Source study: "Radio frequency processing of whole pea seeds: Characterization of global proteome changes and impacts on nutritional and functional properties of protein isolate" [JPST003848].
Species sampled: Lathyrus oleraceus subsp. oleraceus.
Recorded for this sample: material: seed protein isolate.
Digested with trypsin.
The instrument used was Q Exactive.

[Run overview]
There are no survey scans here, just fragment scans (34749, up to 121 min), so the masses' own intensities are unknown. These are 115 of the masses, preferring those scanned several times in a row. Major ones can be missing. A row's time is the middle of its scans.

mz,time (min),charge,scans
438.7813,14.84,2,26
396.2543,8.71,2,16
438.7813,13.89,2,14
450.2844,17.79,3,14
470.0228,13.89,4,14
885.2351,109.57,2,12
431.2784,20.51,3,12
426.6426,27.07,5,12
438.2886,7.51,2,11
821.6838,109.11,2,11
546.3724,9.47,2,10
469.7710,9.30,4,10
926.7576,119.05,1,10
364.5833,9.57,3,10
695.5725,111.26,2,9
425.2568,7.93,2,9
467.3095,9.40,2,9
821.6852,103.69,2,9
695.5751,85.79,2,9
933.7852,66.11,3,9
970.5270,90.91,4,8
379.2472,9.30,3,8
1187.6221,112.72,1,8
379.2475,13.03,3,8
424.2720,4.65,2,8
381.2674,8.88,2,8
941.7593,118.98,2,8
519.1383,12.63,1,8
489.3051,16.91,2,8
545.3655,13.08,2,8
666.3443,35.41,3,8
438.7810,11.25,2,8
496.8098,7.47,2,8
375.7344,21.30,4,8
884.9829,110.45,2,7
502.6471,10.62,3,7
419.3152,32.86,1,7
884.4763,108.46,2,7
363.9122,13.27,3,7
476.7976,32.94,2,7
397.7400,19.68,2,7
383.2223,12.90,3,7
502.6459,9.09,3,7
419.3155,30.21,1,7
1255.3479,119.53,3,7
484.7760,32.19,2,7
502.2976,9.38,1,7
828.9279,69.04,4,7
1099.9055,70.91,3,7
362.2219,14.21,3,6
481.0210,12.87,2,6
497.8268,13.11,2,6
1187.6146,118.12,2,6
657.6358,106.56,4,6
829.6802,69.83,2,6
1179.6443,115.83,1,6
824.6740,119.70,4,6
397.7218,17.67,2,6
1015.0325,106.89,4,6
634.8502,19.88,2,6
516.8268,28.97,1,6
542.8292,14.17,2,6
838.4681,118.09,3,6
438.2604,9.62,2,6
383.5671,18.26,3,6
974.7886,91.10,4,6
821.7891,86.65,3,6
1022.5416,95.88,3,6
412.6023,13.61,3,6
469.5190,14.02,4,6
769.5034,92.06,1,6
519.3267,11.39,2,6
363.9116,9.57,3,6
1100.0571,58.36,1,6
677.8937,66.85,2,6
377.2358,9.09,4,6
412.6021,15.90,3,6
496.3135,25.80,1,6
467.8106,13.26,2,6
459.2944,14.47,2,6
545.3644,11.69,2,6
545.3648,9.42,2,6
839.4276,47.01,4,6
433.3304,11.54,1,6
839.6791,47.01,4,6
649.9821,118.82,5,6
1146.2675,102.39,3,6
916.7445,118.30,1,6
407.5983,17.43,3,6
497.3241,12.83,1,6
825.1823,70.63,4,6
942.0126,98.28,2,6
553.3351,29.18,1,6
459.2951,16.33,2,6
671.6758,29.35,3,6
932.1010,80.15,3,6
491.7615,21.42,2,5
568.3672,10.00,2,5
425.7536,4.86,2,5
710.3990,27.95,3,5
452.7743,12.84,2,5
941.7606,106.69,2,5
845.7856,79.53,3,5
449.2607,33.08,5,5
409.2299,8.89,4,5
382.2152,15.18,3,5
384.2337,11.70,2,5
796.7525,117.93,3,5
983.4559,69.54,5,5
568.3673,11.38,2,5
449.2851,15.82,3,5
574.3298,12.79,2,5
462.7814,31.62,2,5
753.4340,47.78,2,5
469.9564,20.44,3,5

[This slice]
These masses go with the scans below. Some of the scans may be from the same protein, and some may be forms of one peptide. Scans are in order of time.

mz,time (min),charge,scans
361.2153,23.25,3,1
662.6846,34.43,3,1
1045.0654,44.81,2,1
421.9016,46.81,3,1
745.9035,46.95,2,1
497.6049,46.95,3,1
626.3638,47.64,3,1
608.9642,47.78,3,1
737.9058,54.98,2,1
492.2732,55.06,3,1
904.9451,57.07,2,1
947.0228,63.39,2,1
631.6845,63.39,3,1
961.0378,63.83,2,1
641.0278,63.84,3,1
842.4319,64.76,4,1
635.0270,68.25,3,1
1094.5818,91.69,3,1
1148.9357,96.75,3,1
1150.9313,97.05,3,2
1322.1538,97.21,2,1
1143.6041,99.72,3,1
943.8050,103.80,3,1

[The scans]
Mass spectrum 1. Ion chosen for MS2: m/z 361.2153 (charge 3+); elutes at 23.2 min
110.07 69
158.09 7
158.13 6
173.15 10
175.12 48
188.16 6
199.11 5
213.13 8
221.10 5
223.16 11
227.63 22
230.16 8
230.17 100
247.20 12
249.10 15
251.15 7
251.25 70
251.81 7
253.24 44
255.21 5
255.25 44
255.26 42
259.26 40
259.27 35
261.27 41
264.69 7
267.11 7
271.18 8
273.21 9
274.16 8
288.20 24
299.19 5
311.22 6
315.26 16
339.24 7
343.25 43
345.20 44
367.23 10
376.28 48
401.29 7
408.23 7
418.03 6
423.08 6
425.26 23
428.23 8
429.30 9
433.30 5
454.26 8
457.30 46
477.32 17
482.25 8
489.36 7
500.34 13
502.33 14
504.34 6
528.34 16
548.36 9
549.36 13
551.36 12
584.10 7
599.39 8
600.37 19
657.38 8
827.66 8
Peptide matches:
1. [TMT6plex]-INAEHIR, very high, 99%
Protein: Acetyl-coenzyme-A carboxylase (KIW84_053972, A0A9D4WWK3)
Fragment ions:
110.07 69 imm H
158.09 7 y1-NH3
158.13 6 unknown
173.15 10 unknown
175.12 48 y1
188.16 6 unknown
199.11 5 unknown
213.13 8 y3²⁺
221.10 5 unknown
223.16 11 unknown
227.63 22 unknown
230.16 8 unknown
230.17 100 whole tag
247.20 12 unknown
249.10 15 unknown
251.15 7 unknown
251.25 70 unknown
251.81 7 unknown
253.24 44 unknown
255.21 5 unknown
255.25 44 unknown
255.26 42 unknown
259.26 40 unknown
259.27 35 unknown
261.27 41 unknown
264.69 7 unknown
267.11 7 unknown
271.18 8 y2-NH3
273.21 9 unknown
274.16 8 unknown
288.20 24 y2
299.19 5 unknown
311.22 6 unknown
315.26 16 a1
339.24 7 unknown
343.25 43 b1
345.20 44 unknown
367.23 10 unknown
376.28 48 unknown
401.29 7 unknown
408.23 7 y3-NH3
418.03 6 unknown
423.08 6 unknown
425.26 23 y3
428.23 8 unknown
429.30 9 a2
433.30 5 unknown
454.26 8 b6²⁺
457.30 46 b2
477.32 17 unknown
482.25 8 unknown
489.36 7 unknown
500.34 13 a3
502.33 14 unknown
504.34 6 unknown
528.34 16 b3
548.36 9 unknown
549.36 13 unknown
551.36 12 unknown
584.10 7 unknown
599.39 8 unknown
600.37 19 unknown
657.38 8 b4
827.66 8 unknown

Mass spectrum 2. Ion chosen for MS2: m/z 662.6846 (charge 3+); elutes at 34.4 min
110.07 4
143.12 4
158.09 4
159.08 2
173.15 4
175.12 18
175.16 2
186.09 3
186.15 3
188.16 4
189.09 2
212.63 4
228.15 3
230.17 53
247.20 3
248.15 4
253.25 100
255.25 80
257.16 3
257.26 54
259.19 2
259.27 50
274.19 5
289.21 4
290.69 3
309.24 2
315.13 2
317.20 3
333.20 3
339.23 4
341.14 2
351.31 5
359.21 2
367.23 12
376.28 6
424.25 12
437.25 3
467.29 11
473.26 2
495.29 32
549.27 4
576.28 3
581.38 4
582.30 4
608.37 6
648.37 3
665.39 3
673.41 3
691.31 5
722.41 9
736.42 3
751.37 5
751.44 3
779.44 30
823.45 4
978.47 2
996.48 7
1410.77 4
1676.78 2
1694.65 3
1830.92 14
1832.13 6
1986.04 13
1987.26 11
Peptide matches:
1. [TMT6plex]-SGSDDK[TMT6plex]DSSSWK[TMT6plex], high, 90%
Protein: acylaminoacyl-peptidase (KIW84_063256, A0A9D5A9E3)
Fragment ions:
110.07 4 unknown
143.12 4 unknown
158.09 4 unknown
159.08 2 unknown
173.15 4 unknown
175.12 18 unknown
175.16 2 unknown
186.09 3 unknown
186.15 3 unknown
188.16 4 unknown
189.09 2 unknown
212.63 4 unknown
228.15 3 unknown
230.17 53 whole tag
247.20 3 unknown
248.15 4 unknown
253.25 100 unknown
255.25 80 unknown
257.16 3 unknown
257.26 54 unknown
259.19 2 unknown
259.27 50 unknown
274.19 5 unknown
289.21 4 a1
290.69 3 unknown
309.24 2 unknown
315.13 2 unknown
317.20 3 b1
333.20 3 unknown
339.23 4 unknown
341.14 2 unknown
351.31 5 unknown
359.21 2 unknown
367.23 12 unknown
376.28 6 y1
424.25 12 unknown
437.25 3 unknown
467.29 11 unknown
473.26 2 unknown
495.29 32 unknown
549.27 4 unknown
576.28 3 b4
581.38 4 unknown
582.30 4 b7²⁺
608.37 6 unknown
648.37 3 y7²⁺
665.39 3 unknown
673.41 3 unknown
691.31 5 b5
722.41 9 unknown
736.42 3 y4
751.37 5 unknown
751.44 3 unknown
779.44 30 unknown
823.45 4 y5
978.47 2 unknown
996.48 7 unknown
1410.77 4 y8
1676.78 2 unknown
1694.65 3 unknown
1830.92 14 unknown
1832.13 6 unknown
1986.04 13 precursor
1987.26 11 unknown

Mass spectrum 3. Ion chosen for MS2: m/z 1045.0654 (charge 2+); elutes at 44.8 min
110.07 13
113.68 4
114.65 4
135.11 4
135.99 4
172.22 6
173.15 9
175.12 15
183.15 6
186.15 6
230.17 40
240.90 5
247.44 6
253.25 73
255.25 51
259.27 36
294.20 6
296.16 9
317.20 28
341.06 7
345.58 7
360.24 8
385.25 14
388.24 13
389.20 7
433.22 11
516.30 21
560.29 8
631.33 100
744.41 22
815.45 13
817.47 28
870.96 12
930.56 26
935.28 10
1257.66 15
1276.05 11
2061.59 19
Peptide matches:
1. [TMT6plex]-SAQDIANTELPPTHPIR, very high, 99%
Protein: 14-3-3 domain-containing protein (KIW84_022222, A0A9D5B9N7)
Fragment ions:
110.07 13 imm H
113.68 4 unknown
114.65 4 unknown
135.11 4 unknown
135.99 4 unknown
172.22 6 unknown
173.15 9 unknown
175.12 15 y1
183.15 6 unknown
186.15 6 unknown
230.17 40 whole tag
240.90 5 unknown
247.44 6 unknown
253.25 73 unknown
255.25 51 unknown
259.27 36 unknown
294.20 6 unknown
296.16 9 int. PPT
317.20 28 b1
341.06 7 unknown
345.58 7 unknown
360.24 8 a2
385.25 14 y3
388.24 13 b2
389.20 7 unknown
433.22 11 int. PPTH
516.30 21 b3
560.29 8 unknown
631.33 100 b4
744.41 22 b5
815.45 13 b6
817.47 28 y7
870.96 12 unknown
930.56 26 y8
935.28 10 unknown
1257.66 15 y11-NH3
1276.05 11 unknown
2061.59 19 unknown

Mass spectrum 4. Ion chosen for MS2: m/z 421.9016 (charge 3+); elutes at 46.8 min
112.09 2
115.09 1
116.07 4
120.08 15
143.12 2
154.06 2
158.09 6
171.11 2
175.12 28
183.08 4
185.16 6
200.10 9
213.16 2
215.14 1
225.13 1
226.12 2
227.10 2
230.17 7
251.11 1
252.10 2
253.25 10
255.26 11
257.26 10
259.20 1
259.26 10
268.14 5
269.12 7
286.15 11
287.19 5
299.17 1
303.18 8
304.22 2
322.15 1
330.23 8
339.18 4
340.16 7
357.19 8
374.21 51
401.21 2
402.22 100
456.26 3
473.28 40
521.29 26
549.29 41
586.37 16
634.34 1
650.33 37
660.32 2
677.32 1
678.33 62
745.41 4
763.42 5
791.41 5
Peptide matches:
1. [TMT6plex]-GDFELVAQR, very high, 99%
Protein: Cupin type-1 domain-containing protein (KIW84_056028, A0A9D4X1R0)
Fragment ions:
112.09 2 imm R-NH3
115.09 1 unknown
116.07 4 unknown
120.08 15 imm F
143.12 2 int. VA-CO
154.06 2 unknown
158.09 6 y1-NH3
171.11 2 int. VA
175.12 28 y1
183.08 4 unknown
185.16 6 int. LV-CO
200.10 9 int. AQ
213.16 2 int. LV
215.14 1 unknown
225.13 1 unknown
226.12 2 unknown
227.10 2 unknown
230.17 7 whole tag
251.11 1 unknown
252.10 2 unknown
253.25 10 unknown
255.26 11 unknown
257.26 10 unknown
259.20 1 a1
259.26 10 unknown
268.14 5 unknown
269.12 7 unknown
286.15 11 y2-NH3
287.19 5 b1
299.17 1 int. VAQ
303.18 8 y2
304.22 2 unknown
322.15 1 unknown
330.23 8 unknown
339.18 4 unknown
340.16 7 unknown
357.19 8 y3-NH3
374.21 51 y3
401.21 2 unknown
402.22 100 b2
456.26 3 y4-NH3
473.28 40 y4
521.29 26 a3
549.29 41 b3
586.37 16 y5
634.34 1 unknown
650.33 37 a4
660.32 2 b4-H2O
677.32 1 unknown
678.33 62 b4
745.41 4 unknown
763.42 5 a5
791.41 5 b5

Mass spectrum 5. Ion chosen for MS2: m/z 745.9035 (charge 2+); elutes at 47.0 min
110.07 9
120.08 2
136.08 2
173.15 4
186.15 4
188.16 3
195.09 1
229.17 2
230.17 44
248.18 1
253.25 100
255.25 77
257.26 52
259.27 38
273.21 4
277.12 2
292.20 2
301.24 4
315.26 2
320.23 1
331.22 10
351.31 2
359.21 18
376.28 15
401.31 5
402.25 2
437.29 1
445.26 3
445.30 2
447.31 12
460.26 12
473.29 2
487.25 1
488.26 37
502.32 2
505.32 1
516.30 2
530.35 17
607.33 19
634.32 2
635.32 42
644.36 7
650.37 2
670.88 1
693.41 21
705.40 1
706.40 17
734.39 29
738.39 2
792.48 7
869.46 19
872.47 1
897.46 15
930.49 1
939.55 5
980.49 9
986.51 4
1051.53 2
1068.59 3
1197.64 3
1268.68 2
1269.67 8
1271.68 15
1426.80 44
Peptide matches:
1. [TMT6plex]-EEFVYM[Oxidation]AK[TMT6plex], very high, 99%
Protein: 14-3-3 domain-containing protein (KIW84_022222, A0A9D5B9N7)
Fragment ions:
110.07 9 unknown
120.08 2 imm F
136.08 2 imm Y
173.15 4 unknown
186.15 4 unknown
188.16 3 unknown
195.09 1 unknown
229.17 2 unknown
230.17 44 whole tag
248.18 1 unknown
253.25 100 unknown
255.25 77 unknown
257.26 52 unknown
259.27 38 unknown
273.21 4 unknown
277.12 2 unknown
292.20 2 unknown
301.24 4 unknown
315.26 2 unknown
320.23 1 unknown
331.22 10 a1
351.31 2 unknown
359.21 18 b1
376.28 15 y1
401.31 5 unknown
402.25 2 unknown
437.29 1 unknown
445.26 3 unknown
445.30 2 unknown
447.31 12 y2
460.26 12 a2
473.29 2 unknown
487.25 1 unknown
488.26 37 b2
502.32 2 unknown
505.32 1 unknown
516.30 2 unknown
530.35 17 y3-CH4SO
607.33 19 a3
634.32 2 unknown
635.32 42 b3
644.36 7 unknown
650.37 2 unknown
670.88 1 unknown
693.41 21 y4-CH4SO
705.40 1 unknown
706.40 17 a4
734.39 29 b4
738.39 2 unknown
792.48 7 y5-CH4SO
869.46 19 a5
872.47 1 unknown
897.46 15 b5
930.49 1 unknown
939.55 5 y6-CH4SO
980.49 9 b6-CH4SO
986.51 4 unknown
1051.53 2 b7-CH4SO
1068.59 3 y7-CH4SO
1197.64 3 unknown
1268.68 2 unknown
1269.67 8 unknown
1271.68 15 unknown
1426.80 44 unknown

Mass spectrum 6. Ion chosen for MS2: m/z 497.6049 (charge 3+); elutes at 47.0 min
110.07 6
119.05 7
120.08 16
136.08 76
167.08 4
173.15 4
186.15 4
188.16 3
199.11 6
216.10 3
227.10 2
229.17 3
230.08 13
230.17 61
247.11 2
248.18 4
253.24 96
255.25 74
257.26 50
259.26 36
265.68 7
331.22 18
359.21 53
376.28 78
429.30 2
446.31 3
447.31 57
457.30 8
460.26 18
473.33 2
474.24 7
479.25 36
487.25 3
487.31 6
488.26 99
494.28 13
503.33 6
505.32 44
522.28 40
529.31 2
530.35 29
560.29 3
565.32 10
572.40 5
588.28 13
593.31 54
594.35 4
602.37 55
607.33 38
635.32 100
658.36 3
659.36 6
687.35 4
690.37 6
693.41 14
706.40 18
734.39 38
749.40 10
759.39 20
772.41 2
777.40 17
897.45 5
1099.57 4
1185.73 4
The same neutral mass as scan 5, at another charge and at about the same time. The peaks in common include that scan's b1, b2, b3, b4, b5, y1 and y2.
Peptide matches:
1. [TMT6plex]-EEFVYM[Oxidation]AK[TMT6plex], very high, 99%
Protein: 14-3-3 domain-containing protein (KIW84_022222, A0A9D5B9N7)
Fragment ions:
110.07 6 unknown
119.05 7 unknown
120.08 16 imm F
136.08 76 imm Y
167.08 4 unknown
173.15 4 unknown
186.15 4 unknown
188.16 3 unknown
199.11 6 unknown
216.10 3 unknown
227.10 2 unknown
229.17 3 unknown
230.08 13 unknown
230.17 61 whole tag
247.11 2 unknown
248.18 4 unknown
253.24 96 unknown
255.25 74 unknown
257.26 50 unknown
259.26 36 unknown
265.68 7 unknown
331.22 18 a1
359.21 53 b1
376.28 78 y1
429.30 2 y2-H2O
446.31 3 unknown
447.31 57 y2
457.30 8 unknown
460.26 18 a2
473.33 2 unknown
474.24 7 unknown
479.25 36 unknown
487.25 3 unknown
487.31 6 unknown
488.26 99 b2
494.28 13 unknown
503.33 6 unknown
505.32 44 unknown
522.28 40 unknown
529.31 2 unknown
530.35 29 y3-CH4SO
560.29 3 unknown
565.32 10 unknown
572.40 5 unknown
588.28 13 unknown
593.31 54 unknown
594.35 4 unknown
602.37 55 unknown
607.33 38 a3
635.32 100 b3
658.36 3 unknown
659.36 6 unknown
687.35 4 unknown
690.37 6 unknown
693.41 14 y4-CH4SO
706.40 18 a4
734.39 38 b4
749.40 10 unknown
759.39 20 unknown
772.41 2 unknown
777.40 17 unknown
897.45 5 b5
1099.57 4 unknown
1185.73 4 unknown
Probably mixed in: [TMT6plex]-EYAPSIPEK[TMT6plex], 3+, precursor 497.95. Ions: 505.32 = y2; 522.28 = b2; 593.31 = b3; 602.37 = y3; 690.37 = b4; 777.40 = b5

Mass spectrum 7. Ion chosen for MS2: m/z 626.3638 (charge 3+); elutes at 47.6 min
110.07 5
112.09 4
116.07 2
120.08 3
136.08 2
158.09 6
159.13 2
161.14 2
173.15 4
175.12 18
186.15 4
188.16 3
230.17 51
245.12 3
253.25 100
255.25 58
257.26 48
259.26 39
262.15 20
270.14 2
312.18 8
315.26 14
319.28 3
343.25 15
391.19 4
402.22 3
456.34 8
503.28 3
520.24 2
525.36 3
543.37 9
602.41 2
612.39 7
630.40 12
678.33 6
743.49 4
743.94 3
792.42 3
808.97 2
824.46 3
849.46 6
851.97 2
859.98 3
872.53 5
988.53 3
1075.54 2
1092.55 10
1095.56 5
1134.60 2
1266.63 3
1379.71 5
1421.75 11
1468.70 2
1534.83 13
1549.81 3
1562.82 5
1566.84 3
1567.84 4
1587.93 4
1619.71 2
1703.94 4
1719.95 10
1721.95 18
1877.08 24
Peptide matches:
1. [TMT6plex]-IISSIEQK[TMT6plex]EESR, very high, 99%
Protein: 14-3-3 domain-containing protein (KIW84_022222, A0A9D5B9N7)
Fragment ions:
110.07 5 unknown
112.09 4 imm R-NH3
116.07 2 unknown
120.08 3 unknown
136.08 2 unknown
158.09 6 y1-NH3
159.13 2 unknown
161.14 2 unknown
173.15 4 unknown
175.12 18 y1
186.15 4 unknown
188.16 3 unknown
230.17 51 whole tag
245.12 3 y2-NH3
253.25 100 unknown
255.25 58 unknown
257.26 48 unknown
259.26 39 unknown
262.15 20 y2
270.14 2 unknown
312.18 8 unknown
315.26 14 a1
319.28 3 unknown
343.25 15 b1
391.19 4 y3
402.22 3 unknown
456.34 8 b2
503.28 3 y6²⁺
520.24 2 y4
525.36 3 b3-H2O
543.37 9 b3
602.41 2 a4
612.39 7 b4-H2O
630.40 12 b4
678.33 6 unknown
743.49 4 b5
743.94 3 b9²⁺
792.42 3 unknown
808.97 2 unknown
824.46 3 unknown
849.46 6 unknown
851.97 2 unknown
859.98 3 unknown
872.53 5 b6
988.53 3 y6-NH3
1075.54 2 unknown
1092.55 10 unknown
1095.56 5 unknown
1134.60 2 y7
1266.63 3 unknown
1379.71 5 unknown
1421.75 11 y10
1468.70 2 unknown
1534.83 13 y11
1549.81 3 unknown
1562.82 5 unknown
1566.84 3 unknown
1567.84 4 unknown
1587.93 4 unknown
1619.71 2 unknown
1703.94 4 unknown
1719.95 10 unknown
1721.95 18 unknown
1877.08 24 precursor

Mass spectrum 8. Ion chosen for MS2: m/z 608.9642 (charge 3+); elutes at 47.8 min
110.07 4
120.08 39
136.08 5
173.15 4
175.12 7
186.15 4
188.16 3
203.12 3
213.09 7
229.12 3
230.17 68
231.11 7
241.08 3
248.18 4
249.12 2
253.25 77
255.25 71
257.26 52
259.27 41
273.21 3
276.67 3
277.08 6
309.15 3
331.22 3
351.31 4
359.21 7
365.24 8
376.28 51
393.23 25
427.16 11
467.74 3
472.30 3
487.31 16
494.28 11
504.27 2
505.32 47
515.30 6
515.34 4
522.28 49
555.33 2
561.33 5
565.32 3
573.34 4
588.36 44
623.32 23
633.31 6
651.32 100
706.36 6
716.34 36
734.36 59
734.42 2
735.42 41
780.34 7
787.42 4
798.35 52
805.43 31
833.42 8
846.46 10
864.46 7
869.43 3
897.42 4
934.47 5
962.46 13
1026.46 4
Peptide matches:
1. [TMT6plex]-YEEM[Oxidation]VEFM[Oxidation]EK[TMT6plex], very high, 99%
Protein: 14-3-3 domain-containing protein (KIW84_022222, A0A9D5B9N7)
Fragment ions:
110.07 4 unknown
120.08 39 imm F
136.08 5 imm Y
173.15 4 unknown
175.12 7 unknown
186.15 4 unknown
188.16 3 unknown
203.12 3 unknown
213.09 7 unknown
229.12 3 unknown
230.17 68 whole tag
231.11 7 unknown
241.08 3 unknown
248.18 4 unknown
249.12 2 unknown
253.25 77 unknown
255.25 71 unknown
257.26 52 unknown
259.27 41 unknown
273.21 3 unknown
276.67 3 unknown
277.08 6 unknown
309.15 3 unknown
331.22 3 unknown
351.31 4 unknown
359.21 7 unknown
365.24 8 a1
376.28 51 y1
393.23 25 b1
427.16 11 unknown
467.74 3 unknown
472.30 3 unknown
487.31 16 y2-H2O
494.28 11 a2
504.27 2 b2-H2O
505.32 47 y2
515.30 6 unknown
515.34 4 unknown
522.28 49 b2
555.33 2 unknown
561.33 5 unknown
565.32 3 unknown
573.34 4 unknown
588.36 44 y3-CH4SO
623.32 23 a3
633.31 6 b3-H2O
651.32 100 b3
706.36 6 unknown
716.34 36 unknown
734.36 59 b4-CH4SO
734.42 2 unknown
735.42 41 y4-CH4SO
780.34 7 b4-H2O
787.42 4 unknown
798.35 52 b4
805.43 31 unknown
833.42 8 b5-CH4SO
846.46 10 unknown
864.46 7 y5-CH4SO
869.43 3 a5
897.42 4 b5
934.47 5 unknown
962.46 13 b6-CH4SO
1026.46 4 b6

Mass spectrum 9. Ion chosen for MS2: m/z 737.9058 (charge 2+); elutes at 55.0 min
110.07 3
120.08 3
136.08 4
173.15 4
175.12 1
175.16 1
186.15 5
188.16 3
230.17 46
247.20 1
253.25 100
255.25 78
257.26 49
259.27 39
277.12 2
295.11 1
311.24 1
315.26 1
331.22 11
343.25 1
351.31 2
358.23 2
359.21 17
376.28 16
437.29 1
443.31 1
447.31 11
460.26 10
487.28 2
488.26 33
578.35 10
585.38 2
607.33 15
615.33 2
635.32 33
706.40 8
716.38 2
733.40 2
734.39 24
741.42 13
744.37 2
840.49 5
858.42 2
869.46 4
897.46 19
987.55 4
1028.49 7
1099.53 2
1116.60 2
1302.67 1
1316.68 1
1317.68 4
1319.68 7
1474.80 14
Relative to scan 5, this peptide measures about 16.00 Da lighter. Recurring here: scan 5's b1, b2, b3, b4, b5, y1 and y2.
Peptide matches:
1. [TMT6plex]-EEFVYMAK[TMT6plex], very high, 99%
Protein: 14-3-3 domain-containing protein (KIW84_022222, A0A9D5B9N7)
Fragment ions:
110.07 3 unknown
120.08 3 imm F
136.08 4 imm Y
173.15 4 unknown
175.12 1 unknown
175.16 1 unknown
186.15 5 unknown
188.16 3 unknown
230.17 46 whole tag
247.20 1 unknown
253.25 100 unknown
255.25 78 unknown
257.26 49 unknown
259.27 39 unknown
277.12 2 unknown
295.11 1 unknown
311.24 1 unknown
315.26 1 unknown
331.22 11 a1
343.25 1 unknown
351.31 2 unknown
358.23 2 unknown
359.21 17 b1
376.28 16 y1
437.29 1 unknown
443.31 1 unknown
447.31 11 y2
460.26 10 a2
487.28 2 unknown
488.26 33 b2
578.35 10 y3
585.38 2 unknown
607.33 15 a3
615.33 2 unknown
635.32 33 b3
706.40 8 a4
716.38 2 b4-H2O
733.40 2 unknown
734.39 24 b4
741.42 13 y4
744.37 2 unknown
840.49 5 y5
858.42 2 unknown
869.46 4 a5
897.46 19 b5
987.55 4 y6
1028.49 7 b6
1099.53 2 b7
1116.60 2 y7
1302.67 1 unknown
1316.68 1 unknown
1317.68 4 unknown
1319.68 7 unknown
1474.80 14 precursor

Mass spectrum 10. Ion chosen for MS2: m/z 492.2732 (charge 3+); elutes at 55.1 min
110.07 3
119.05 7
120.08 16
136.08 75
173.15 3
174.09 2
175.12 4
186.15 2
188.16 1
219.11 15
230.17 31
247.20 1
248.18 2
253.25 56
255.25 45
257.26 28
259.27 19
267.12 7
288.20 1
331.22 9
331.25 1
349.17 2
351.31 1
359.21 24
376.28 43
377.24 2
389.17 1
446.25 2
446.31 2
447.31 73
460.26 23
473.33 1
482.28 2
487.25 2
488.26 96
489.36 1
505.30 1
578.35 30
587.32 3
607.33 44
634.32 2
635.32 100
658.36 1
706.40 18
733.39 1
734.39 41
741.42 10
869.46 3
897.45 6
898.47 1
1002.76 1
Same neutral mass as scan 9, at another charge and at about the same time. Recurring here: scan 9's b2, b3, b4, b5, y1, y2, y3 and y4.
Peptide matches:
1. [TMT6plex]-EEFVYMAK[TMT6plex], very high, 99%
Protein: 14-3-3 domain-containing protein (KIW84_022222, A0A9D5B9N7)
Fragment ions:
110.07 3 unknown
119.05 7 unknown
120.08 16 imm F
136.08 75 imm Y
173.15 3 unknown
174.09 2 unknown
175.12 4 unknown
186.15 2 unknown
188.16 1 unknown
219.11 15 unknown
230.17 31 whole tag
247.20 1 unknown
248.18 2 unknown
253.25 56 unknown
255.25 45 unknown
257.26 28 unknown
259.27 19 unknown
267.12 7 unknown
288.20 1 unknown
331.22 9 a1
331.25 1 unknown
349.17 2 unknown
351.31 1 unknown
359.21 24 b1
376.28 43 y1
377.24 2 unknown
389.17 1 unknown
446.25 2 unknown
446.31 2 unknown
447.31 73 y2
460.26 23 a2
473.33 1 unknown
482.28 2 unknown
487.25 2 unknown
488.26 96 b2
489.36 1 unknown
505.30 1 unknown
578.35 30 y3
587.32 3 unknown
607.33 44 a3
634.32 2 unknown
635.32 100 b3
658.36 1 unknown
706.40 18 a4
733.39 1 unknown
734.39 41 b4
741.42 10 y4
869.46 3 a5
897.45 6 b5
898.47 1 unknown
1002.76 1 unknown

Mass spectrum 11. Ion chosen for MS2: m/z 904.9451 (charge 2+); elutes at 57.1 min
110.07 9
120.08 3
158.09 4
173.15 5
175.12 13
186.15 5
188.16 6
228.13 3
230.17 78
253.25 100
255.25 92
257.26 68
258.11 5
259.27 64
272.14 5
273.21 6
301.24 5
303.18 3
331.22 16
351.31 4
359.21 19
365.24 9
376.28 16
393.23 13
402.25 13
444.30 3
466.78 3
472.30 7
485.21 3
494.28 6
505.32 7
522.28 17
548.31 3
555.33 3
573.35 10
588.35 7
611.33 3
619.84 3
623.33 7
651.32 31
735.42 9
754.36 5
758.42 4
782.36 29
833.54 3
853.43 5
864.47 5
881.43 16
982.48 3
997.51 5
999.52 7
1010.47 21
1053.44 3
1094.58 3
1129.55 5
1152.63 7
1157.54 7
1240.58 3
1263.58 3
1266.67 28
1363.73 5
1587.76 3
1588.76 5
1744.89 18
Relative to scan 8, the neutral mass is about 16.00 Da lighter. Recurring here: that scan's b1, b2, b3, y1 and y2. Shifted by that mass: scan 8's b4 to 782.36, b5 to 881.43, b6 to 1010.47.
Peptide matches:
1. [TMT6plex]-YEEMVEFM[Oxidation]EK[TMT6plex], very high, 99%
Protein: 14-3-3 domain-containing protein (KIW84_022222, A0A9D5B9N7)
Fragment ions:
110.07 9 unknown
120.08 3 imm F
158.09 4 unknown
173.15 5 unknown
175.12 13 unknown
186.15 5 unknown
188.16 6 unknown
228.13 3 unknown
230.17 78 whole tag
253.25 100 unknown
255.25 92 unknown
257.26 68 unknown
258.11 5 unknown
259.27 64 unknown
272.14 5 unknown
273.21 6 unknown
301.24 5 unknown
303.18 3 unknown
331.22 16 unknown
351.31 4 unknown
359.21 19 unknown
365.24 9 a1
376.28 16 y1
393.23 13 b1
402.25 13 unknown
444.30 3 unknown
466.78 3 unknown
472.30 7 unknown
485.21 3 unknown
494.28 6 a2
505.32 7 y2
522.28 17 b2
548.31 3 unknown
555.33 3 unknown
573.35 10 unknown
588.35 7 y3-CH4SO
611.33 3 unknown
619.84 3 unknown
623.33 7 a3
651.32 31 b3
735.42 9 y4-CH4SO
754.36 5 a4
758.42 4 unknown
782.36 29 b4
833.54 3 unknown
853.43 5 a5
864.47 5 y5-CH4SO
881.43 16 b5
982.48 3 a6
997.51 5 unknown
999.52 7 unknown
1010.47 21 b6
1053.44 3 unknown
1094.58 3 y7-CH4SO
1129.55 5 a7
1152.63 7 unknown
1157.54 7 b7
1240.58 3 b8-CH4SO
1263.58 3 unknown
1266.67 28 unknown
1363.73 5 unknown
1587.76 3 unknown
1588.76 5 unknown
1744.89 18 unknown

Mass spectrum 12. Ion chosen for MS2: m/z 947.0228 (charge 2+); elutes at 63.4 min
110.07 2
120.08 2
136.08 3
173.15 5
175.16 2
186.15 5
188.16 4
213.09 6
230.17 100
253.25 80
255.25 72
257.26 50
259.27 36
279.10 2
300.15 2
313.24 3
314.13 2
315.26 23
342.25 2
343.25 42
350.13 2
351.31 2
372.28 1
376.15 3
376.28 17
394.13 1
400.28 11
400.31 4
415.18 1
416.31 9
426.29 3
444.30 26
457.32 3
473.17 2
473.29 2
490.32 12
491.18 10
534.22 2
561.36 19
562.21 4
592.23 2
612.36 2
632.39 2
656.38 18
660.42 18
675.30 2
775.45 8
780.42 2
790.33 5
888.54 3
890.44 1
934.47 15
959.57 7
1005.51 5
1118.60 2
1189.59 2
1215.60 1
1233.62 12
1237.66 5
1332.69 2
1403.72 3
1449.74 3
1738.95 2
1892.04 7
Peptide matches:
1. [TMT6plex]-LTPDYDALDVANK[TMT6plex], very high, 99%
Protein: 50S ribosomal protein L23, chloroplastic (KIW84_057810, A0A9D4X363)
Fragment ions:
110.07 2 unknown
120.08 2 unknown
136.08 3 imm Y
173.15 5 unknown
175.16 2 unknown
186.15 5 unknown
188.16 4 unknown
213.09 6 unknown
230.17 100 whole tag
253.25 80 unknown
255.25 72 unknown
257.26 50 unknown
259.27 36 unknown
279.10 2 unknown
300.15 2 int. DAL
313.24 3 unknown
314.13 2 int. TPD
315.26 23 a1
342.25 2 unknown
343.25 42 b1
350.13 2 int. YDA
351.31 2 unknown
372.28 1 unknown
376.15 3 int. PDY
376.28 17 y1
394.13 1 int. DYD
400.28 11 unknown
400.31 4 unknown
415.18 1 int. DALD
416.31 9 a2
426.29 3 b2-H2O
444.30 26 b2
457.32 3 unknown
473.17 2 unknown
473.29 2 y2-NH3
490.32 12 y2
491.18 10 int. PDYD
534.22 2 unknown
561.36 19 y3
562.21 4 int. PDYDA
592.23 2 unknown
612.36 2 unknown
632.39 2 unknown
656.38 18 b4
660.42 18 y4
675.30 2 int. PDYDAL
775.45 8 y5
780.42 2 unknown
790.33 5 unknown
888.54 3 y6
890.44 1 unknown
934.47 15 b6
959.57 7 y7
1005.51 5 b7
1118.60 2 b8
1189.59 2 unknown
1215.60 1 b9-H2O
1233.62 12 b9
1237.66 5 y9
1332.69 2 b10
1403.72 3 b11
1449.74 3 y11
1738.95 2 unknown
1892.04 7 unknown

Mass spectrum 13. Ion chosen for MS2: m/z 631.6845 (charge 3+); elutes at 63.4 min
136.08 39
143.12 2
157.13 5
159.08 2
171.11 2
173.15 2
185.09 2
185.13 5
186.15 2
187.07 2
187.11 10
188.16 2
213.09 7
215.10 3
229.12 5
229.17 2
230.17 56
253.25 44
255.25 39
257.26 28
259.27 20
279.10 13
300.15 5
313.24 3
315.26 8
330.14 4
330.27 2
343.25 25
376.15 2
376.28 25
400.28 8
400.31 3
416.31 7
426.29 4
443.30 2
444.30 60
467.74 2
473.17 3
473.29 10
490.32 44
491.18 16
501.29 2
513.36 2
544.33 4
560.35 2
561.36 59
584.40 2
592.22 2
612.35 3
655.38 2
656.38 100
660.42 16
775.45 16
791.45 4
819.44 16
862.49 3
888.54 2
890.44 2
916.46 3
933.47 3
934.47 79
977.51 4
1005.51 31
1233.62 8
Same neutral mass as scan 12, in a different charge state and at about the same time. Recurring here: that scan's b7, b9, y1, y2, y3, y4, y5 and y6.
Peptide matches:
1. [TMT6plex]-LTPDYDALDVANK[TMT6plex], very high, 99%
Protein: 50S ribosomal protein L23, chloroplastic (KIW84_057810, A0A9D4X363)
Fragment ions:
136.08 39 imm Y
143.12 2 int. VA-CO
157.13 5 int. AL-CO
159.08 2 int. DA-CO
171.11 2 int. VA
173.15 2 unknown
185.09 2 int. PD-CO
185.13 5 int. AL
186.15 2 unknown
187.07 2 int. DA
187.11 10 int. DV-CO
188.16 2 unknown
213.09 7 int. PD
215.10 3 int. DV
229.12 5 int. LD
229.17 2 unknown
230.17 56 whole tag
253.25 44 unknown
255.25 39 unknown
257.26 28 unknown
259.27 20 unknown
279.10 13 int. DY
300.15 5 int. DAL
313.24 3 unknown
315.26 8 a1
330.14 4 unknown
330.27 2 unknown
343.25 25 b1
376.15 2 int. PDY
376.28 25 y1
400.28 8 unknown
400.31 3 unknown
416.31 7 a2
426.29 4 b2-H2O
443.30 2 unknown
444.30 60 b2
467.74 2 unknown
473.17 3 unknown
473.29 10 y2-NH3
490.32 44 y2
491.18 16 int. PDYD
501.29 2 unknown
513.36 2 a3
544.33 4 y3-NH3
560.35 2 unknown
561.36 59 y3
584.40 2 unknown
592.22 2 unknown
612.35 3 unknown
655.38 2 unknown
656.38 100 b4
660.42 16 y4
775.45 16 y5
791.45 4 a5
819.44 16 b5
862.49 3 unknown
888.54 2 y6
890.44 2 unknown
916.46 3 b6-H2O
933.47 3 unknown
934.47 79 b6
977.51 4 a7
1005.51 31 b7
1233.62 8 b9

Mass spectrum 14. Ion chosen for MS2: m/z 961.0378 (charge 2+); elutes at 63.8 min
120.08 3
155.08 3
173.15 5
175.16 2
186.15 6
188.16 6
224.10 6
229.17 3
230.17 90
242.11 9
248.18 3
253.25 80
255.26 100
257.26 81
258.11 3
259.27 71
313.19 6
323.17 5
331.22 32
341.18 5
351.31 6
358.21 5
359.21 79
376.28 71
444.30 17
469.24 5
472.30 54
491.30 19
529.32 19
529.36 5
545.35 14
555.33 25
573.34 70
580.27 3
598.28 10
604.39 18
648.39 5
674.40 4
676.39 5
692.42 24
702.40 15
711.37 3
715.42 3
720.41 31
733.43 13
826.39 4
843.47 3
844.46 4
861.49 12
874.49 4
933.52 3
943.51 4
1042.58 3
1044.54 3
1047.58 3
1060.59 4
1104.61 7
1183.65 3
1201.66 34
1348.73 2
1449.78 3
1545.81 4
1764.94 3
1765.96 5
Peptide matches:
1. [TMT6plex]-ELTFPGSVQEIDK[TMT6plex], very high, 99%
Protein: Cupin type-1 domain-containing protein (KIW84_056028, A0A9D4X1R0)
Fragment ions:
120.08 3 imm F
155.08 3 int. PG
173.15 5 unknown
175.16 2 unknown
186.15 6 unknown
188.16 6 unknown
224.10 6 int. PGS-H2O
229.17 3 unknown
230.17 90 whole tag
242.11 9 int. PGS
248.18 3 unknown
253.25 80 unknown
255.26 100 unknown
257.26 81 unknown
258.11 3 int. QE
259.27 71 unknown
313.19 6 unknown
323.17 5 unknown
331.22 32 a1
341.18 5 int. PGSV
351.31 6 unknown
358.21 5 unknown
359.21 79 b1
376.28 71 y1
444.30 17 a2
469.24 5 int. PGSVQ
472.30 54 b2
491.30 19 y2
529.32 19 unknown
529.36 5 unknown
545.35 14 a3
555.33 25 b3-H2O
573.34 70 b3
580.27 3 unknown
598.28 10 int. PGSVQE
604.39 18 y3
648.39 5 unknown
674.40 4 unknown
676.39 5 unknown
692.42 24 a4
702.40 15 b4-H2O
711.37 3 unknown
715.42 3 y4-H2O
720.41 31 b4
733.43 13 y4
826.39 4 unknown
843.47 3 y5-H2O
844.46 4 y5-NH3
861.49 12 y5
874.49 4 b6
933.52 3 unknown
943.51 4 b7-H2O
1042.58 3 b8-H2O
1044.54 3 unknown
1047.58 3 y7
1060.59 4 b8
1104.61 7 y8
1183.65 3 y9-H2O
1201.66 34 y9
1348.73 2 y10
1449.78 3 y11
1545.81 4 b12
1764.94 3 unknown
1765.96 5 unknown

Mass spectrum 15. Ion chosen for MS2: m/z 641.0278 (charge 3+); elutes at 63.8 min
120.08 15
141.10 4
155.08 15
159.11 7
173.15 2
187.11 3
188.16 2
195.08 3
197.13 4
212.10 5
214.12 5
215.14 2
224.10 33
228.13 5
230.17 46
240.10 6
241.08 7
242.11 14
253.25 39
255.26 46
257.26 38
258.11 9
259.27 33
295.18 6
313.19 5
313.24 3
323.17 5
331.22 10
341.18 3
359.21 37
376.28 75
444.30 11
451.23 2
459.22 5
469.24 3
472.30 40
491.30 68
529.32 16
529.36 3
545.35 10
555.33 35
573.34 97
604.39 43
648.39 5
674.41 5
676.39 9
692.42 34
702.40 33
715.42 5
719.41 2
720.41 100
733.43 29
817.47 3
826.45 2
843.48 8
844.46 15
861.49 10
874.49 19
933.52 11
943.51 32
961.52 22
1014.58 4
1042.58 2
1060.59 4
Same neutral mass as scan 14, at another charge and at about the same time. The peaks in common include scan 14's b4, b6, b8, y1, y2, y3, y4 and y5.
Peptide matches:
1. [TMT6plex]-ELTFPGSVQEIDK[TMT6plex], very high, 99%
Protein: Cupin type-1 domain-containing protein (KIW84_056028, A0A9D4X1R0)
Fragment ions:
120.08 15 imm F
141.10 4 unknown
155.08 15 int. PG
159.11 7 int. SV-CO
173.15 2 unknown
187.11 3 int. SV
188.16 2 unknown
195.08 3 unknown
197.13 4 int. LT-H2O
212.10 5 unknown
214.12 5 unknown
215.14 2 int. LT
224.10 33 int. PGS-H2O
228.13 5 int. VQ
230.17 46 whole tag
240.10 6 int. QE-H2O
241.08 7 unknown
242.11 14 int. PGS
253.25 39 unknown
255.26 46 unknown
257.26 38 unknown
258.11 9 int. QE
259.27 33 unknown
295.18 6 unknown
313.19 5 unknown
313.24 3 unknown
323.17 5 unknown
331.22 10 a1
341.18 3 int. PGSV
359.21 37 b1
376.28 75 y1
444.30 11 a2
451.23 2 unknown
459.22 5 unknown
469.24 3 int. PGSVQ
472.30 40 b2
491.30 68 y2
529.32 16 unknown
529.36 3 unknown
545.35 10 a3
555.33 35 b3-H2O
573.34 97 b3
604.39 43 y3
648.39 5 unknown
674.41 5 unknown
676.39 9 unknown
692.42 34 a4
702.40 33 b4-H2O
715.42 5 y4-H2O
719.41 2 unknown
720.41 100 b4
733.43 29 y4
817.47 3 b5
826.45 2 unknown
843.48 8 y5-H2O
844.46 15 y5-NH3
861.49 10 y5
874.49 19 b6
933.52 11 a7
943.51 32 b7-H2O
961.52 22 b7
1014.58 4 unknown
1042.58 2 b8-H2O
1060.59 4 b8

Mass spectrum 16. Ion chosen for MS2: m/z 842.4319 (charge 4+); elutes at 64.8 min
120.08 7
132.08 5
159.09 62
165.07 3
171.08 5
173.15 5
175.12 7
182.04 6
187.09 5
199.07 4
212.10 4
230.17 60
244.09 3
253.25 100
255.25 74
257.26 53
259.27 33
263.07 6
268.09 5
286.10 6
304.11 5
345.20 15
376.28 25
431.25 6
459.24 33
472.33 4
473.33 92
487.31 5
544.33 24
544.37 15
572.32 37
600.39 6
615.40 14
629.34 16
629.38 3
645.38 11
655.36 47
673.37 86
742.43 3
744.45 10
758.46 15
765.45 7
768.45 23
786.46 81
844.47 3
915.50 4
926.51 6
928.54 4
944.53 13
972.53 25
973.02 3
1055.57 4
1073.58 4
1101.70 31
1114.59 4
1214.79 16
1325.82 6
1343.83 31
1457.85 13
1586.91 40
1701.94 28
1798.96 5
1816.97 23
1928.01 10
Peptide matches:
1. [TMT6plex]-DNLTLWTSDM[Oxidation]QDDGADEIK[TMT6plex]EAAPK[TMT6plex], very high, 99%
Protein: 14-3-3 domain-containing protein (KIW84_022222, A0A9D5B9N7)
Fragment ions:
120.08 7 unknown
132.08 5 unknown
159.09 62 imm W
165.07 3 unknown
171.08 5 unknown
173.15 5 unknown
175.12 7 unknown
182.04 6 unknown
187.09 5 unknown
199.07 4 unknown
212.10 4 unknown
230.17 60 whole tag
244.09 3 int. QD
253.25 100 unknown
255.25 74 unknown
257.26 53 unknown
259.27 33 unknown
263.07 6 int. DM[Oxidation]
268.09 5 unknown
286.10 6 int. TSD-H2O
304.11 5 int. TSD
345.20 15 b1
376.28 25 y1
431.25 6 a2
459.24 33 b2
472.33 4 unknown
473.33 92 y2
487.31 5 int. K[TMT6plex]E
544.33 24 a3
544.37 15 y3
572.32 37 b3
600.39 6 int. EIK[TMT6plex]
615.40 14 y4
629.34 16 unknown
629.38 3 int. K[TMT6plex]EAA
645.38 11 a4
655.36 47 b4-H2O
673.37 86 b4
742.43 3 unknown
744.45 10 y5
758.46 15 a5
765.45 7 y10²⁺
768.45 23 b5-H2O
786.46 81 b5
844.47 3 unknown
915.50 4 unknown
926.51 6 unknown
928.54 4 unknown
944.53 13 unknown
972.53 25 b6
973.02 3 y14²⁺
1055.57 4 b7-H2O
1073.58 4 b7
1101.70 31 y6
1114.59 4 unknown
1214.79 16 y7
1325.82 6 y8-H2O
1343.83 31 y8
1457.85 13 unknown
1586.91 40 y11
1701.94 28 y12
1798.96 5 y13-H2O
1816.97 23 y13
1928.01 10 y14-NH3

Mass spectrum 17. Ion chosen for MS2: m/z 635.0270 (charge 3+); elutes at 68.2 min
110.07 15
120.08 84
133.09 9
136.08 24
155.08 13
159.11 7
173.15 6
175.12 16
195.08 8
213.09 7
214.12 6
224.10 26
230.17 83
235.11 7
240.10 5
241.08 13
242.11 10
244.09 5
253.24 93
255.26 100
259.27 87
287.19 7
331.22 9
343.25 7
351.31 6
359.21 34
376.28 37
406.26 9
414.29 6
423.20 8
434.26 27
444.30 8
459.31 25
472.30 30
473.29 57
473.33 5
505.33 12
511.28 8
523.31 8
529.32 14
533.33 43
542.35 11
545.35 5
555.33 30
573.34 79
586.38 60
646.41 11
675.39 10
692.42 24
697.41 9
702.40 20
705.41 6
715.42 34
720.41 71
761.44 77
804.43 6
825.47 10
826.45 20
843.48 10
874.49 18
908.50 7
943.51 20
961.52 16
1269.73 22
Relative to scan 14, this peptide measures about 18.00 Da lighter. The peaks in common include that scan's b1, b2, b3, b4, b6 and y1. Shifted by that mass: scan 14's y2 to 473.29, y3 to 586.38, y4 to 715.42, y5 to 843.48.
Peptide matches:
1. [TMT6plex]-ELTFPGSVQEID[Dehydrated]K[TMT6plex], high, 90%
Protein: Cupin type-1 domain-containing protein (KIW84_056028, A0A9D4X1R0)
Fragment ions:
110.07 15 unknown
120.08 84 imm F
133.09 9 unknown
136.08 24 unknown
155.08 13 int. PG
159.11 7 unknown
173.15 6 unknown
175.12 16 unknown
195.08 8 unknown
213.09 7 unknown
214.12 6 unknown
224.10 26 int. PGS-H2O
230.17 83 whole tag
235.11 7 unknown
240.10 5 unknown
241.08 13 unknown
242.11 10 int. PGS
244.09 5 unknown
253.24 93 unknown
255.26 100 unknown
259.27 87 unknown
287.19 7 unknown
331.22 9 a1
343.25 7 unknown
351.31 6 unknown
359.21 34 b1
376.28 37 y1
406.26 9 unknown
414.29 6 unknown
423.20 8 unknown
434.26 27 unknown
444.30 8 a2
459.31 25 unknown
472.30 30 b2
473.29 57 y2
473.33 5 unknown
505.33 12 unknown
511.28 8 unknown
523.31 8 unknown
529.32 14 unknown
533.33 43 unknown
542.35 11 unknown
545.35 5 a3
555.33 30 b3-H2O
573.34 79 b3
586.38 60 y3
646.41 11 unknown
675.39 10 unknown
692.42 24 a4
697.41 9 y4-H2O
702.40 20 b4-H2O
705.41 6 unknown
715.42 34 y4
720.41 71 b4
761.44 77 unknown
804.43 6 unknown
825.47 10 y5-H2O
826.45 20 y5-NH3
843.48 10 y5
874.49 18 b6
908.50 7 unknown
943.51 20 b7-H2O
961.52 16 b7
1269.73 22 unknown

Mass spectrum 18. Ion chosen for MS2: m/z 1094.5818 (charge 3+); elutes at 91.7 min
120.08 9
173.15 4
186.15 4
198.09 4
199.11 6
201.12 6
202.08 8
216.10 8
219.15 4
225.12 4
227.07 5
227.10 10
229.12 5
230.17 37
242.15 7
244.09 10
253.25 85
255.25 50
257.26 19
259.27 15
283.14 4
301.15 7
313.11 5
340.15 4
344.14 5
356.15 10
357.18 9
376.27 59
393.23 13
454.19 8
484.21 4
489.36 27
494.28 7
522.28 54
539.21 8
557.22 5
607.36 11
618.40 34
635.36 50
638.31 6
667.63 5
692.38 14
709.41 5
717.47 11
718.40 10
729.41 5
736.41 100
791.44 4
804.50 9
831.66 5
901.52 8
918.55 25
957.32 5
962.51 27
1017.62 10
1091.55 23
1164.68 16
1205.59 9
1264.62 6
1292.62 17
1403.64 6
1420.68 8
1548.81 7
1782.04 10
Peptide matches:
1. [TMT6plex]-YEITPEENSQLQDLDIFVNSVEIK[TMT6plex], very high, 99%
Protein: Cupin type-1 domain-containing protein (KIW84_056028, A0A9D4X1R0)
Fragment ions:
120.08 9 imm F
173.15 4 unknown
186.15 4 unknown
198.09 4 int. SQ-H2O
199.11 6 int. TP
201.12 6 int. DL-CO
202.08 8 int. NS
216.10 8 int. SQ
219.15 4 unknown
225.12 4 unknown
227.07 5 unknown
227.10 10 int. PE
229.12 5 int. DL
230.17 37 whole tag
242.15 7 int. QL
244.09 10 int. EN
253.25 85 unknown
255.25 50 unknown
257.26 19 unknown
259.27 15 unknown
283.14 4 int. VNS-H2O
301.15 7 int. VNS
313.11 5 unknown
340.15 4 unknown
344.14 5 int. DLD
356.15 10 int. PEE
357.18 9 int. LQD
376.27 59 y1
393.23 13 b1
454.19 8 unknown
484.21 4 unknown
489.36 27 y2
494.28 7 a2
522.28 54 b2
539.21 8 unknown
557.22 5 int. PEENS
607.36 11 a3
618.40 34 y3
635.36 50 b3
638.31 6 unknown
667.63 5 unknown
692.38 14 unknown
709.41 5 unknown
717.47 11 y4
718.40 10 b4-H2O
729.41 5 unknown
736.41 100 b4
791.44 4 unknown
804.50 9 y5
831.66 5 unknown
901.52 8 y6-NH3
918.55 25 y6
957.32 5 unknown
962.51 27 b6
1017.62 10 y7
1091.55 23 b7
1164.68 16 y8
1205.59 9 b8
1264.62 6 unknown
1292.62 17 b9
1403.64 6 unknown
1420.68 8 b10
1548.81 7 unknown
1782.04 10 unknown

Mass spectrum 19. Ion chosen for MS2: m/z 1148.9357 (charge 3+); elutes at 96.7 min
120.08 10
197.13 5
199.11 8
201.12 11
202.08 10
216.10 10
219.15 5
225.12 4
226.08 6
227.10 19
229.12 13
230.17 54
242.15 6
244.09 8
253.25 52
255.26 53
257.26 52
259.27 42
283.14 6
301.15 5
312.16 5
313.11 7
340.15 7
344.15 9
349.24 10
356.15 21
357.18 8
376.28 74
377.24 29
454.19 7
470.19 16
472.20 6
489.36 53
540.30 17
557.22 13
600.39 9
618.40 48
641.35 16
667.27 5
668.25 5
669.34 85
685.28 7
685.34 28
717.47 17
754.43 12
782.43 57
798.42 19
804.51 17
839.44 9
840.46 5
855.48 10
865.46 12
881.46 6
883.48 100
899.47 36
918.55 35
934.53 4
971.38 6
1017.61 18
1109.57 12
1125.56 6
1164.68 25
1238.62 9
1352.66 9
Peptide matches: no peptide assigned

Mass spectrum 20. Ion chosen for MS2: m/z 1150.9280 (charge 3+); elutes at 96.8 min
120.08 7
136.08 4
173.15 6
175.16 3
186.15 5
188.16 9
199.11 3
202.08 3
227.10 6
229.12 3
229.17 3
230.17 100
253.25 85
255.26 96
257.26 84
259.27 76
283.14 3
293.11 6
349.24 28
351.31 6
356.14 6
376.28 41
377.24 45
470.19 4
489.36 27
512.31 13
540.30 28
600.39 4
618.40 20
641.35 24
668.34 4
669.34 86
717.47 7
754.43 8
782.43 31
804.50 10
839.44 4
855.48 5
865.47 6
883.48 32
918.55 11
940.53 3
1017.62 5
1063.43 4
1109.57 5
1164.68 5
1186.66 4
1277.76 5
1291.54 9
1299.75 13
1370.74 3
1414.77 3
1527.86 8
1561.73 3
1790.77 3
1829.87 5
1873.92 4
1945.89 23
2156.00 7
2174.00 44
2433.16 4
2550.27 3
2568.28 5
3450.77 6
Relative to scan 18, the neutral mass is about 169.04 Da heavier. Recurring here: that scan's y1, y2, y3, y4, y5, y6, y7 and y8.
Peptide matches:
1. [TMT6plex]-FYEITPEENSQLQDLDIFVNSVEIK[TMT6plex], carrying a sodium ion in place of a proton (+21.982 Da) at an undetermined site, high, 90%
Protein: Cupin type-1 domain-containing protein (KIW84_056028, A0A9D4X1R0)
Fragment ions:
120.08 7 imm F
136.08 4 imm Y
173.15 6 unknown
175.16 3 unknown
186.15 5 unknown
188.16 9 unknown
199.11 3 int. TP
202.08 3 int. NS
227.10 6 int. PE
229.12 3 int. LD
229.17 3 unknown
230.17 100 whole tag
253.25 85 unknown
255.26 96 unknown
257.26 84 unknown
259.27 76 unknown
283.14 3 unknown
293.11 6 int. YE
349.24 28 a1
351.31 6 unknown
356.14 6 int. PEE
376.28 41 y1
377.24 45 b1
470.19 4 int. PEEN
489.36 27 y2
512.31 13 a2
540.30 28 b2
600.39 4 y3-H2O
618.40 20 y3
641.35 24 a3
668.34 4 unknown
669.34 86 b3
717.47 7 y4
754.43 8 a4
782.43 31 b4
804.50 10 y5
839.44 4 unknown
855.48 5 a5
865.47 6 b5-H2O
883.48 32 b5
918.55 11 y6
940.53 3 unknown
1017.62 5 y7
1063.43 4 unknown
1109.57 5 b7
1164.68 5 y8
1186.66 4 unknown
1277.76 5 y9
1291.54 9 unknown
1299.75 13 unknown
1370.74 3 unknown
1414.77 3 unknown
1527.86 8 unknown
1561.73 3 unknown
1790.77 3 unknown
1829.87 5 unknown
1873.92 4 unknown
1945.89 23 b14
2156.00 7 b16-H2O
2174.00 44 b16
2433.16 4 unknown
2550.27 3 y20-H2O
2568.28 5 y20
3450.77 6 precursor

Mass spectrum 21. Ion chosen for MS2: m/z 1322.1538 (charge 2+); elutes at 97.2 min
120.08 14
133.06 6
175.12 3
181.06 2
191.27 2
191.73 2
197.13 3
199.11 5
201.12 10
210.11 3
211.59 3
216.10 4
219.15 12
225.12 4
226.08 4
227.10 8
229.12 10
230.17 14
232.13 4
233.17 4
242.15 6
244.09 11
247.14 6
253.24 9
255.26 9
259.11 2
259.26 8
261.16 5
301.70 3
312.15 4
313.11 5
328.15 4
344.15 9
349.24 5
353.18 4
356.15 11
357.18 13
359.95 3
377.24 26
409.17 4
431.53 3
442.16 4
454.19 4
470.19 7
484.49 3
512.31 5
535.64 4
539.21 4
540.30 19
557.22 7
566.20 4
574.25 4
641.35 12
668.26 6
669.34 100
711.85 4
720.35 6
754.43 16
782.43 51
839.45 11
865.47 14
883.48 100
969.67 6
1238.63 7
Relative to scan 20, the neutral mass is about 807.47 Da lighter. The peaks in common include scan 20's b1, b2, b3, b4 and b5.
Peptide matches:
1. [TMT6plex]-FYEITPEENSQLQDLDIFVN, high, 90%
Protein: Cupin type-1 domain-containing protein (KIW84_056028, A0A9D4X1R0)
Fragment ions:
120.08 14 imm F
133.06 6 y1
175.12 3 unknown
181.06 2 unknown
191.27 2 unknown
191.73 2 unknown
197.13 3 unknown
199.11 5 int. TP
201.12 10 int. DL-CO
210.11 3 unknown
211.59 3 unknown
216.10 4 int. SQ
219.15 12 int. FV-CO
225.12 4 unknown
226.08 4 int. EN-H2O
227.10 8 int. PE
229.12 10 int. DL
230.17 14 whole tag
232.13 4 y2
233.17 4 int. IF-CO
242.15 6 int. QL
244.09 11 int. EN
247.14 6 int. FV
253.24 9 unknown
255.26 9 unknown
259.11 2 unknown
259.26 8 unknown
261.16 5 int. IF
301.70 3 unknown
312.15 4 unknown
313.11 5 unknown
328.15 4 int. TPE
344.15 9 int. DLD
349.24 5 a1
353.18 4 unknown
356.15 11 int. PEE
357.18 13 int. LQD
359.95 3 unknown
377.24 26 b1
409.17 4 unknown
431.53 3 unknown
442.16 4 unknown
454.19 4 unknown
470.19 7 int. PEEN
484.49 3 unknown
512.31 5 a2
535.64 4 unknown
539.21 4 unknown
540.30 19 b2
557.22 7 int. PEENS
566.20 4 unknown
574.25 4 unknown
641.35 12 a3
668.26 6 unknown
669.34 100 b3
711.85 4 unknown
720.35 6 unknown
754.43 16 a4
782.43 51 b4
839.45 11 unknown
865.47 14 b5-H2O
883.48 100 b5
969.67 6 unknown
1238.63 7 b8

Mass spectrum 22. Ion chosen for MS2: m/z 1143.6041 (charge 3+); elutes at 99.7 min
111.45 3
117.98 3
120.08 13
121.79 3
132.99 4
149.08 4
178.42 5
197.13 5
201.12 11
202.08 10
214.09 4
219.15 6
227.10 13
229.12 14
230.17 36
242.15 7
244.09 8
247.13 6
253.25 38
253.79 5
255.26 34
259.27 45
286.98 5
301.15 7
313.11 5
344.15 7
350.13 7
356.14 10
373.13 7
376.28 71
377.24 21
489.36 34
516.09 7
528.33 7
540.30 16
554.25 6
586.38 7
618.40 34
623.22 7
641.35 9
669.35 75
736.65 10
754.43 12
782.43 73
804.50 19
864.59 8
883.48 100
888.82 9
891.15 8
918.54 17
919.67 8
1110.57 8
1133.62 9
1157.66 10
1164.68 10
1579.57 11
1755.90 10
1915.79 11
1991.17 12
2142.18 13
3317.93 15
Compared with scan 20, the neutral mass is about 21.97 Da lighter. Recurring here: scan 20's b4, b5, y1, y2, y3, y5, y6 and y8.
Peptide matches:
1. [TMT6plex]-FYEITPEENSQLQDLDIFVNSVEIK[TMT6plex], high, 90%
Protein: Cupin type-1 domain-containing protein (KIW84_056028, A0A9D4X1R0)
Fragment ions:
111.45 3 unknown
117.98 3 unknown
120.08 13 imm F
121.79 3 unknown
132.99 4 unknown
149.08 4 unknown
178.42 5 unknown
197.13 5 unknown
201.12 11 int. DL-CO
202.08 10 int. NS
214.09 4 unknown
219.15 6 unknown
227.10 13 int. PE
229.12 14 int. DL
230.17 36 whole tag
242.15 7 int. QL
244.09 8 int. EN
247.13 6 unknown
253.25 38 unknown
253.79 5 unknown
255.26 34 unknown
259.27 45 unknown
286.98 5 unknown
301.15 7 int. VNS
313.11 5 unknown
344.15 7 int. DLD
350.13 7 unknown
356.14 10 int. PEE
373.13 7 int. EEN
376.28 71 y1
377.24 21 b1
489.36 34 y2
516.09 7 unknown
528.33 7 unknown
540.30 16 b2
554.25 6 unknown
586.38 7 unknown
618.40 34 y3
623.22 7 unknown
641.35 9 a3
669.35 75 b3
736.65 10 unknown
754.43 12 a4
782.43 73 b4
804.50 19 y5
864.59 8 unknown
883.48 100 b5
888.82 9 unknown
891.15 8 unknown
918.54 17 y6
919.67 8 unknown
1110.57 8 unknown
1133.62 9 unknown
1157.66 10 unknown
1164.68 10 y8
1579.57 11 unknown
1755.90 10 unknown
1915.79 11 unknown
1991.17 12 unknown
2142.18 13 unknown
3317.93 15 unknown

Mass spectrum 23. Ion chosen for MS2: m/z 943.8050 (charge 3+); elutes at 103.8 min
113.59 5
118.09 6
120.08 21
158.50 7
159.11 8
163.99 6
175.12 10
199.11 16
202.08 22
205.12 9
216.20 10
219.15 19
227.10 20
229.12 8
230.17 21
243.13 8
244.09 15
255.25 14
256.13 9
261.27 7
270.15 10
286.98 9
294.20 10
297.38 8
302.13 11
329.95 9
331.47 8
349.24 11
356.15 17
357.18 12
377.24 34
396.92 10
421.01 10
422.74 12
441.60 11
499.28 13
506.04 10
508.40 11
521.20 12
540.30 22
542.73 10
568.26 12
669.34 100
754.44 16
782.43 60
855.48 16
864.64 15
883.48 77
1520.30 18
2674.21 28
Against scan 21, the neutral mass is about 186.10 Da heavier. Recurring here: that scan's b1, b2, b3, b4 and b5.
Peptide matches:
1. [TMT6plex]-FYEITPEENSQLQDLDIFVNSV, high, 90%
Protein: Cupin type-1 domain-containing protein (KIW84_056028, A0A9D4X1R0)
Fragment ions:
113.59 5 unknown
118.09 6 y1
120.08 21 imm F
158.50 7 unknown
159.11 8 unknown
163.99 6 unknown
175.12 10 unknown
199.11 16 int. TP
202.08 22 int. NS
205.12 9 y2
216.20 10 unknown
219.15 19 unknown
227.10 20 int. PE
229.12 8 int. DL
230.17 21 whole tag
243.13 8 int. EI
244.09 15 int. EN
255.25 14 unknown
256.13 9 unknown
261.27 7 unknown
270.15 10 unknown
286.98 9 unknown
294.20 10 unknown
297.38 8 unknown
302.13 11 y3-NH3
329.95 9 unknown
331.47 8 unknown
349.24 11 a1
356.15 17 int. PEE
357.18 12 int. LQD
377.24 34 b1
396.92 10 unknown
421.01 10 unknown
422.74 12 unknown
441.60 11 unknown
499.28 13 unknown
506.04 10 unknown
508.40 11 unknown
521.20 12 unknown
540.30 22 b2
542.73 10 unknown
568.26 12 unknown
669.34 100 b3
754.44 16 a4
782.43 60 b4
855.48 16 a5
864.64 15 unknown
883.48 77 b5
1520.30 18 unknown
2674.21 28 unknown

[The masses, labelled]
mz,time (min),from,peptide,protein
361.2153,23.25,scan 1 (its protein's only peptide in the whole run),[TMT6plex]-INAEHIR,Acetyl-coenzyme-A carboxylase (A0A9D4WWK3) (rests on one peptide)
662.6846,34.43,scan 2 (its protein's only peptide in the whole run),[TMT6plex]-SGSDDK[TMT6plex]DSSSWK[TMT6plex],acylaminoacyl-peptidase (A0A9D5A9E3) (rests on one peptide)
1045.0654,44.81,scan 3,[TMT6plex]-SAQDIANTELPPTHPIR,14-3-3 domain-containing protein (A0A9D5B9N7)
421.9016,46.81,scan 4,[TMT6plex]-GDFELVAQR,Cupin type-1 domain-containing protein (A0A9D4X1R0)
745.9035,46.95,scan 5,[TMT6plex]-EEFVYM[Oxidation]AK[TMT6plex],14-3-3 domain-containing protein (A0A9D5B9N7)
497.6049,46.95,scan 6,[TMT6plex]-EEFVYM[Oxidation]AK[TMT6plex],14-3-3 domain-containing protein (A0A9D5B9N7)
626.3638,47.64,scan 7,[TMT6plex]-IISSIEQK[TMT6plex]EESR,14-3-3 domain-containing protein (A0A9D5B9N7)
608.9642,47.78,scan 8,[TMT6plex]-YEEM[Oxidation]VEFM[Oxidation]EK[TMT6plex],14-3-3 domain-containing protein (A0A9D5B9N7)
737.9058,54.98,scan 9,[TMT6plex]-EEFVYMAK[TMT6plex],14-3-3 domain-containing protein (A0A9D5B9N7)
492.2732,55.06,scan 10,[TMT6plex]-EEFVYMAK[TMT6plex],14-3-3 domain-containing protein (A0A9D5B9N7)
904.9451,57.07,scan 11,[TMT6plex]-YEEMVEFM[Oxidation]EK[TMT6plex],14-3-3 domain-containing protein (A0A9D5B9N7)
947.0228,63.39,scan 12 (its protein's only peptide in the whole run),[TMT6plex]-LTPDYDALDVANK[TMT6plex],"50S ribosomal protein L23, chloroplastic (A0A9D4X363) (rests on one peptide)"
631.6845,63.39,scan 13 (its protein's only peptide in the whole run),[TMT6plex]-LTPDYDALDVANK[TMT6plex],"50S ribosomal protein L23, chloroplastic (A0A9D4X363) (rests on one peptide)"
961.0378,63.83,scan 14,[TMT6plex]-ELTFPGSVQEIDK[TMT6plex],Cupin type-1 domain-containing protein (A0A9D4X1R0)
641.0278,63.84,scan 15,[TMT6plex]-ELTFPGSVQEIDK[TMT6plex],Cupin type-1 domain-containing protein (A0A9D4X1R0)
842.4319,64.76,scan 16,[TMT6plex]-DNLTLWTSDM[Oxidation]QDDGADEIK[TMT6plex]EAAPK[TMT6plex],14-3-3 domain-containing protein (A0A9D5B9N7)
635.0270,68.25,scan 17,[TMT6plex]-ELTFPGSVQEID[Dehydrated]K[TMT6plex],Cupin type-1 domain-containing protein (A0A9D4X1R0)
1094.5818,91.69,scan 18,[TMT6plex]-YEITPEENSQLQDLDIFVNSVEIK[TMT6plex],Cupin type-1 domain-containing protein (A0A9D4X1R0)
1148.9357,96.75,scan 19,no label,-
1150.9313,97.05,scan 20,"[TMT6plex]-FYEITPEENSQLQDLDIFVNSVEIK[TMT6plex] plus a sodium ion in place of a proton (+21.982 Da), site not determined",Cupin type-1 domain-containing protein (A0A9D4X1R0)
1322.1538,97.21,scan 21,[TMT6plex]-FYEITPEENSQLQDLDIFVN,Cupin type-1 domain-containing protein (A0A9D4X1R0)
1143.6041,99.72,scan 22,[TMT6plex]-FYEITPEENSQLQDLDIFVNSVEIK[TMT6plex],Cupin type-1 domain-containing protein (A0A9D4X1R0)
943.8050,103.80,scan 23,[TMT6plex]-FYEITPEENSQLQDLDIFVNSV,Cupin type-1 domain-containing protein (A0A9D4X1R0)

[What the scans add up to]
- Scans 3, 5, 6, 7, 8, 9, 10, 11 and 16: 5 peptides of 14-3-3 domain-containing protein (KIW84_022222, A0A9D5B9N7). These scans cover residues 48-55, 63-72, 107-118, 199-215 and 271-294 of its 300 residues.
- Scans 4, 14, 15, 17, 18, 20, 21, 22 and 23: 6 peptides of Cupin type-1 domain-containing protein (KIW84_056028, A0A9D4X1R0). These scans cover residues 270-294, 318-326 and 415-427 of its 463 residues.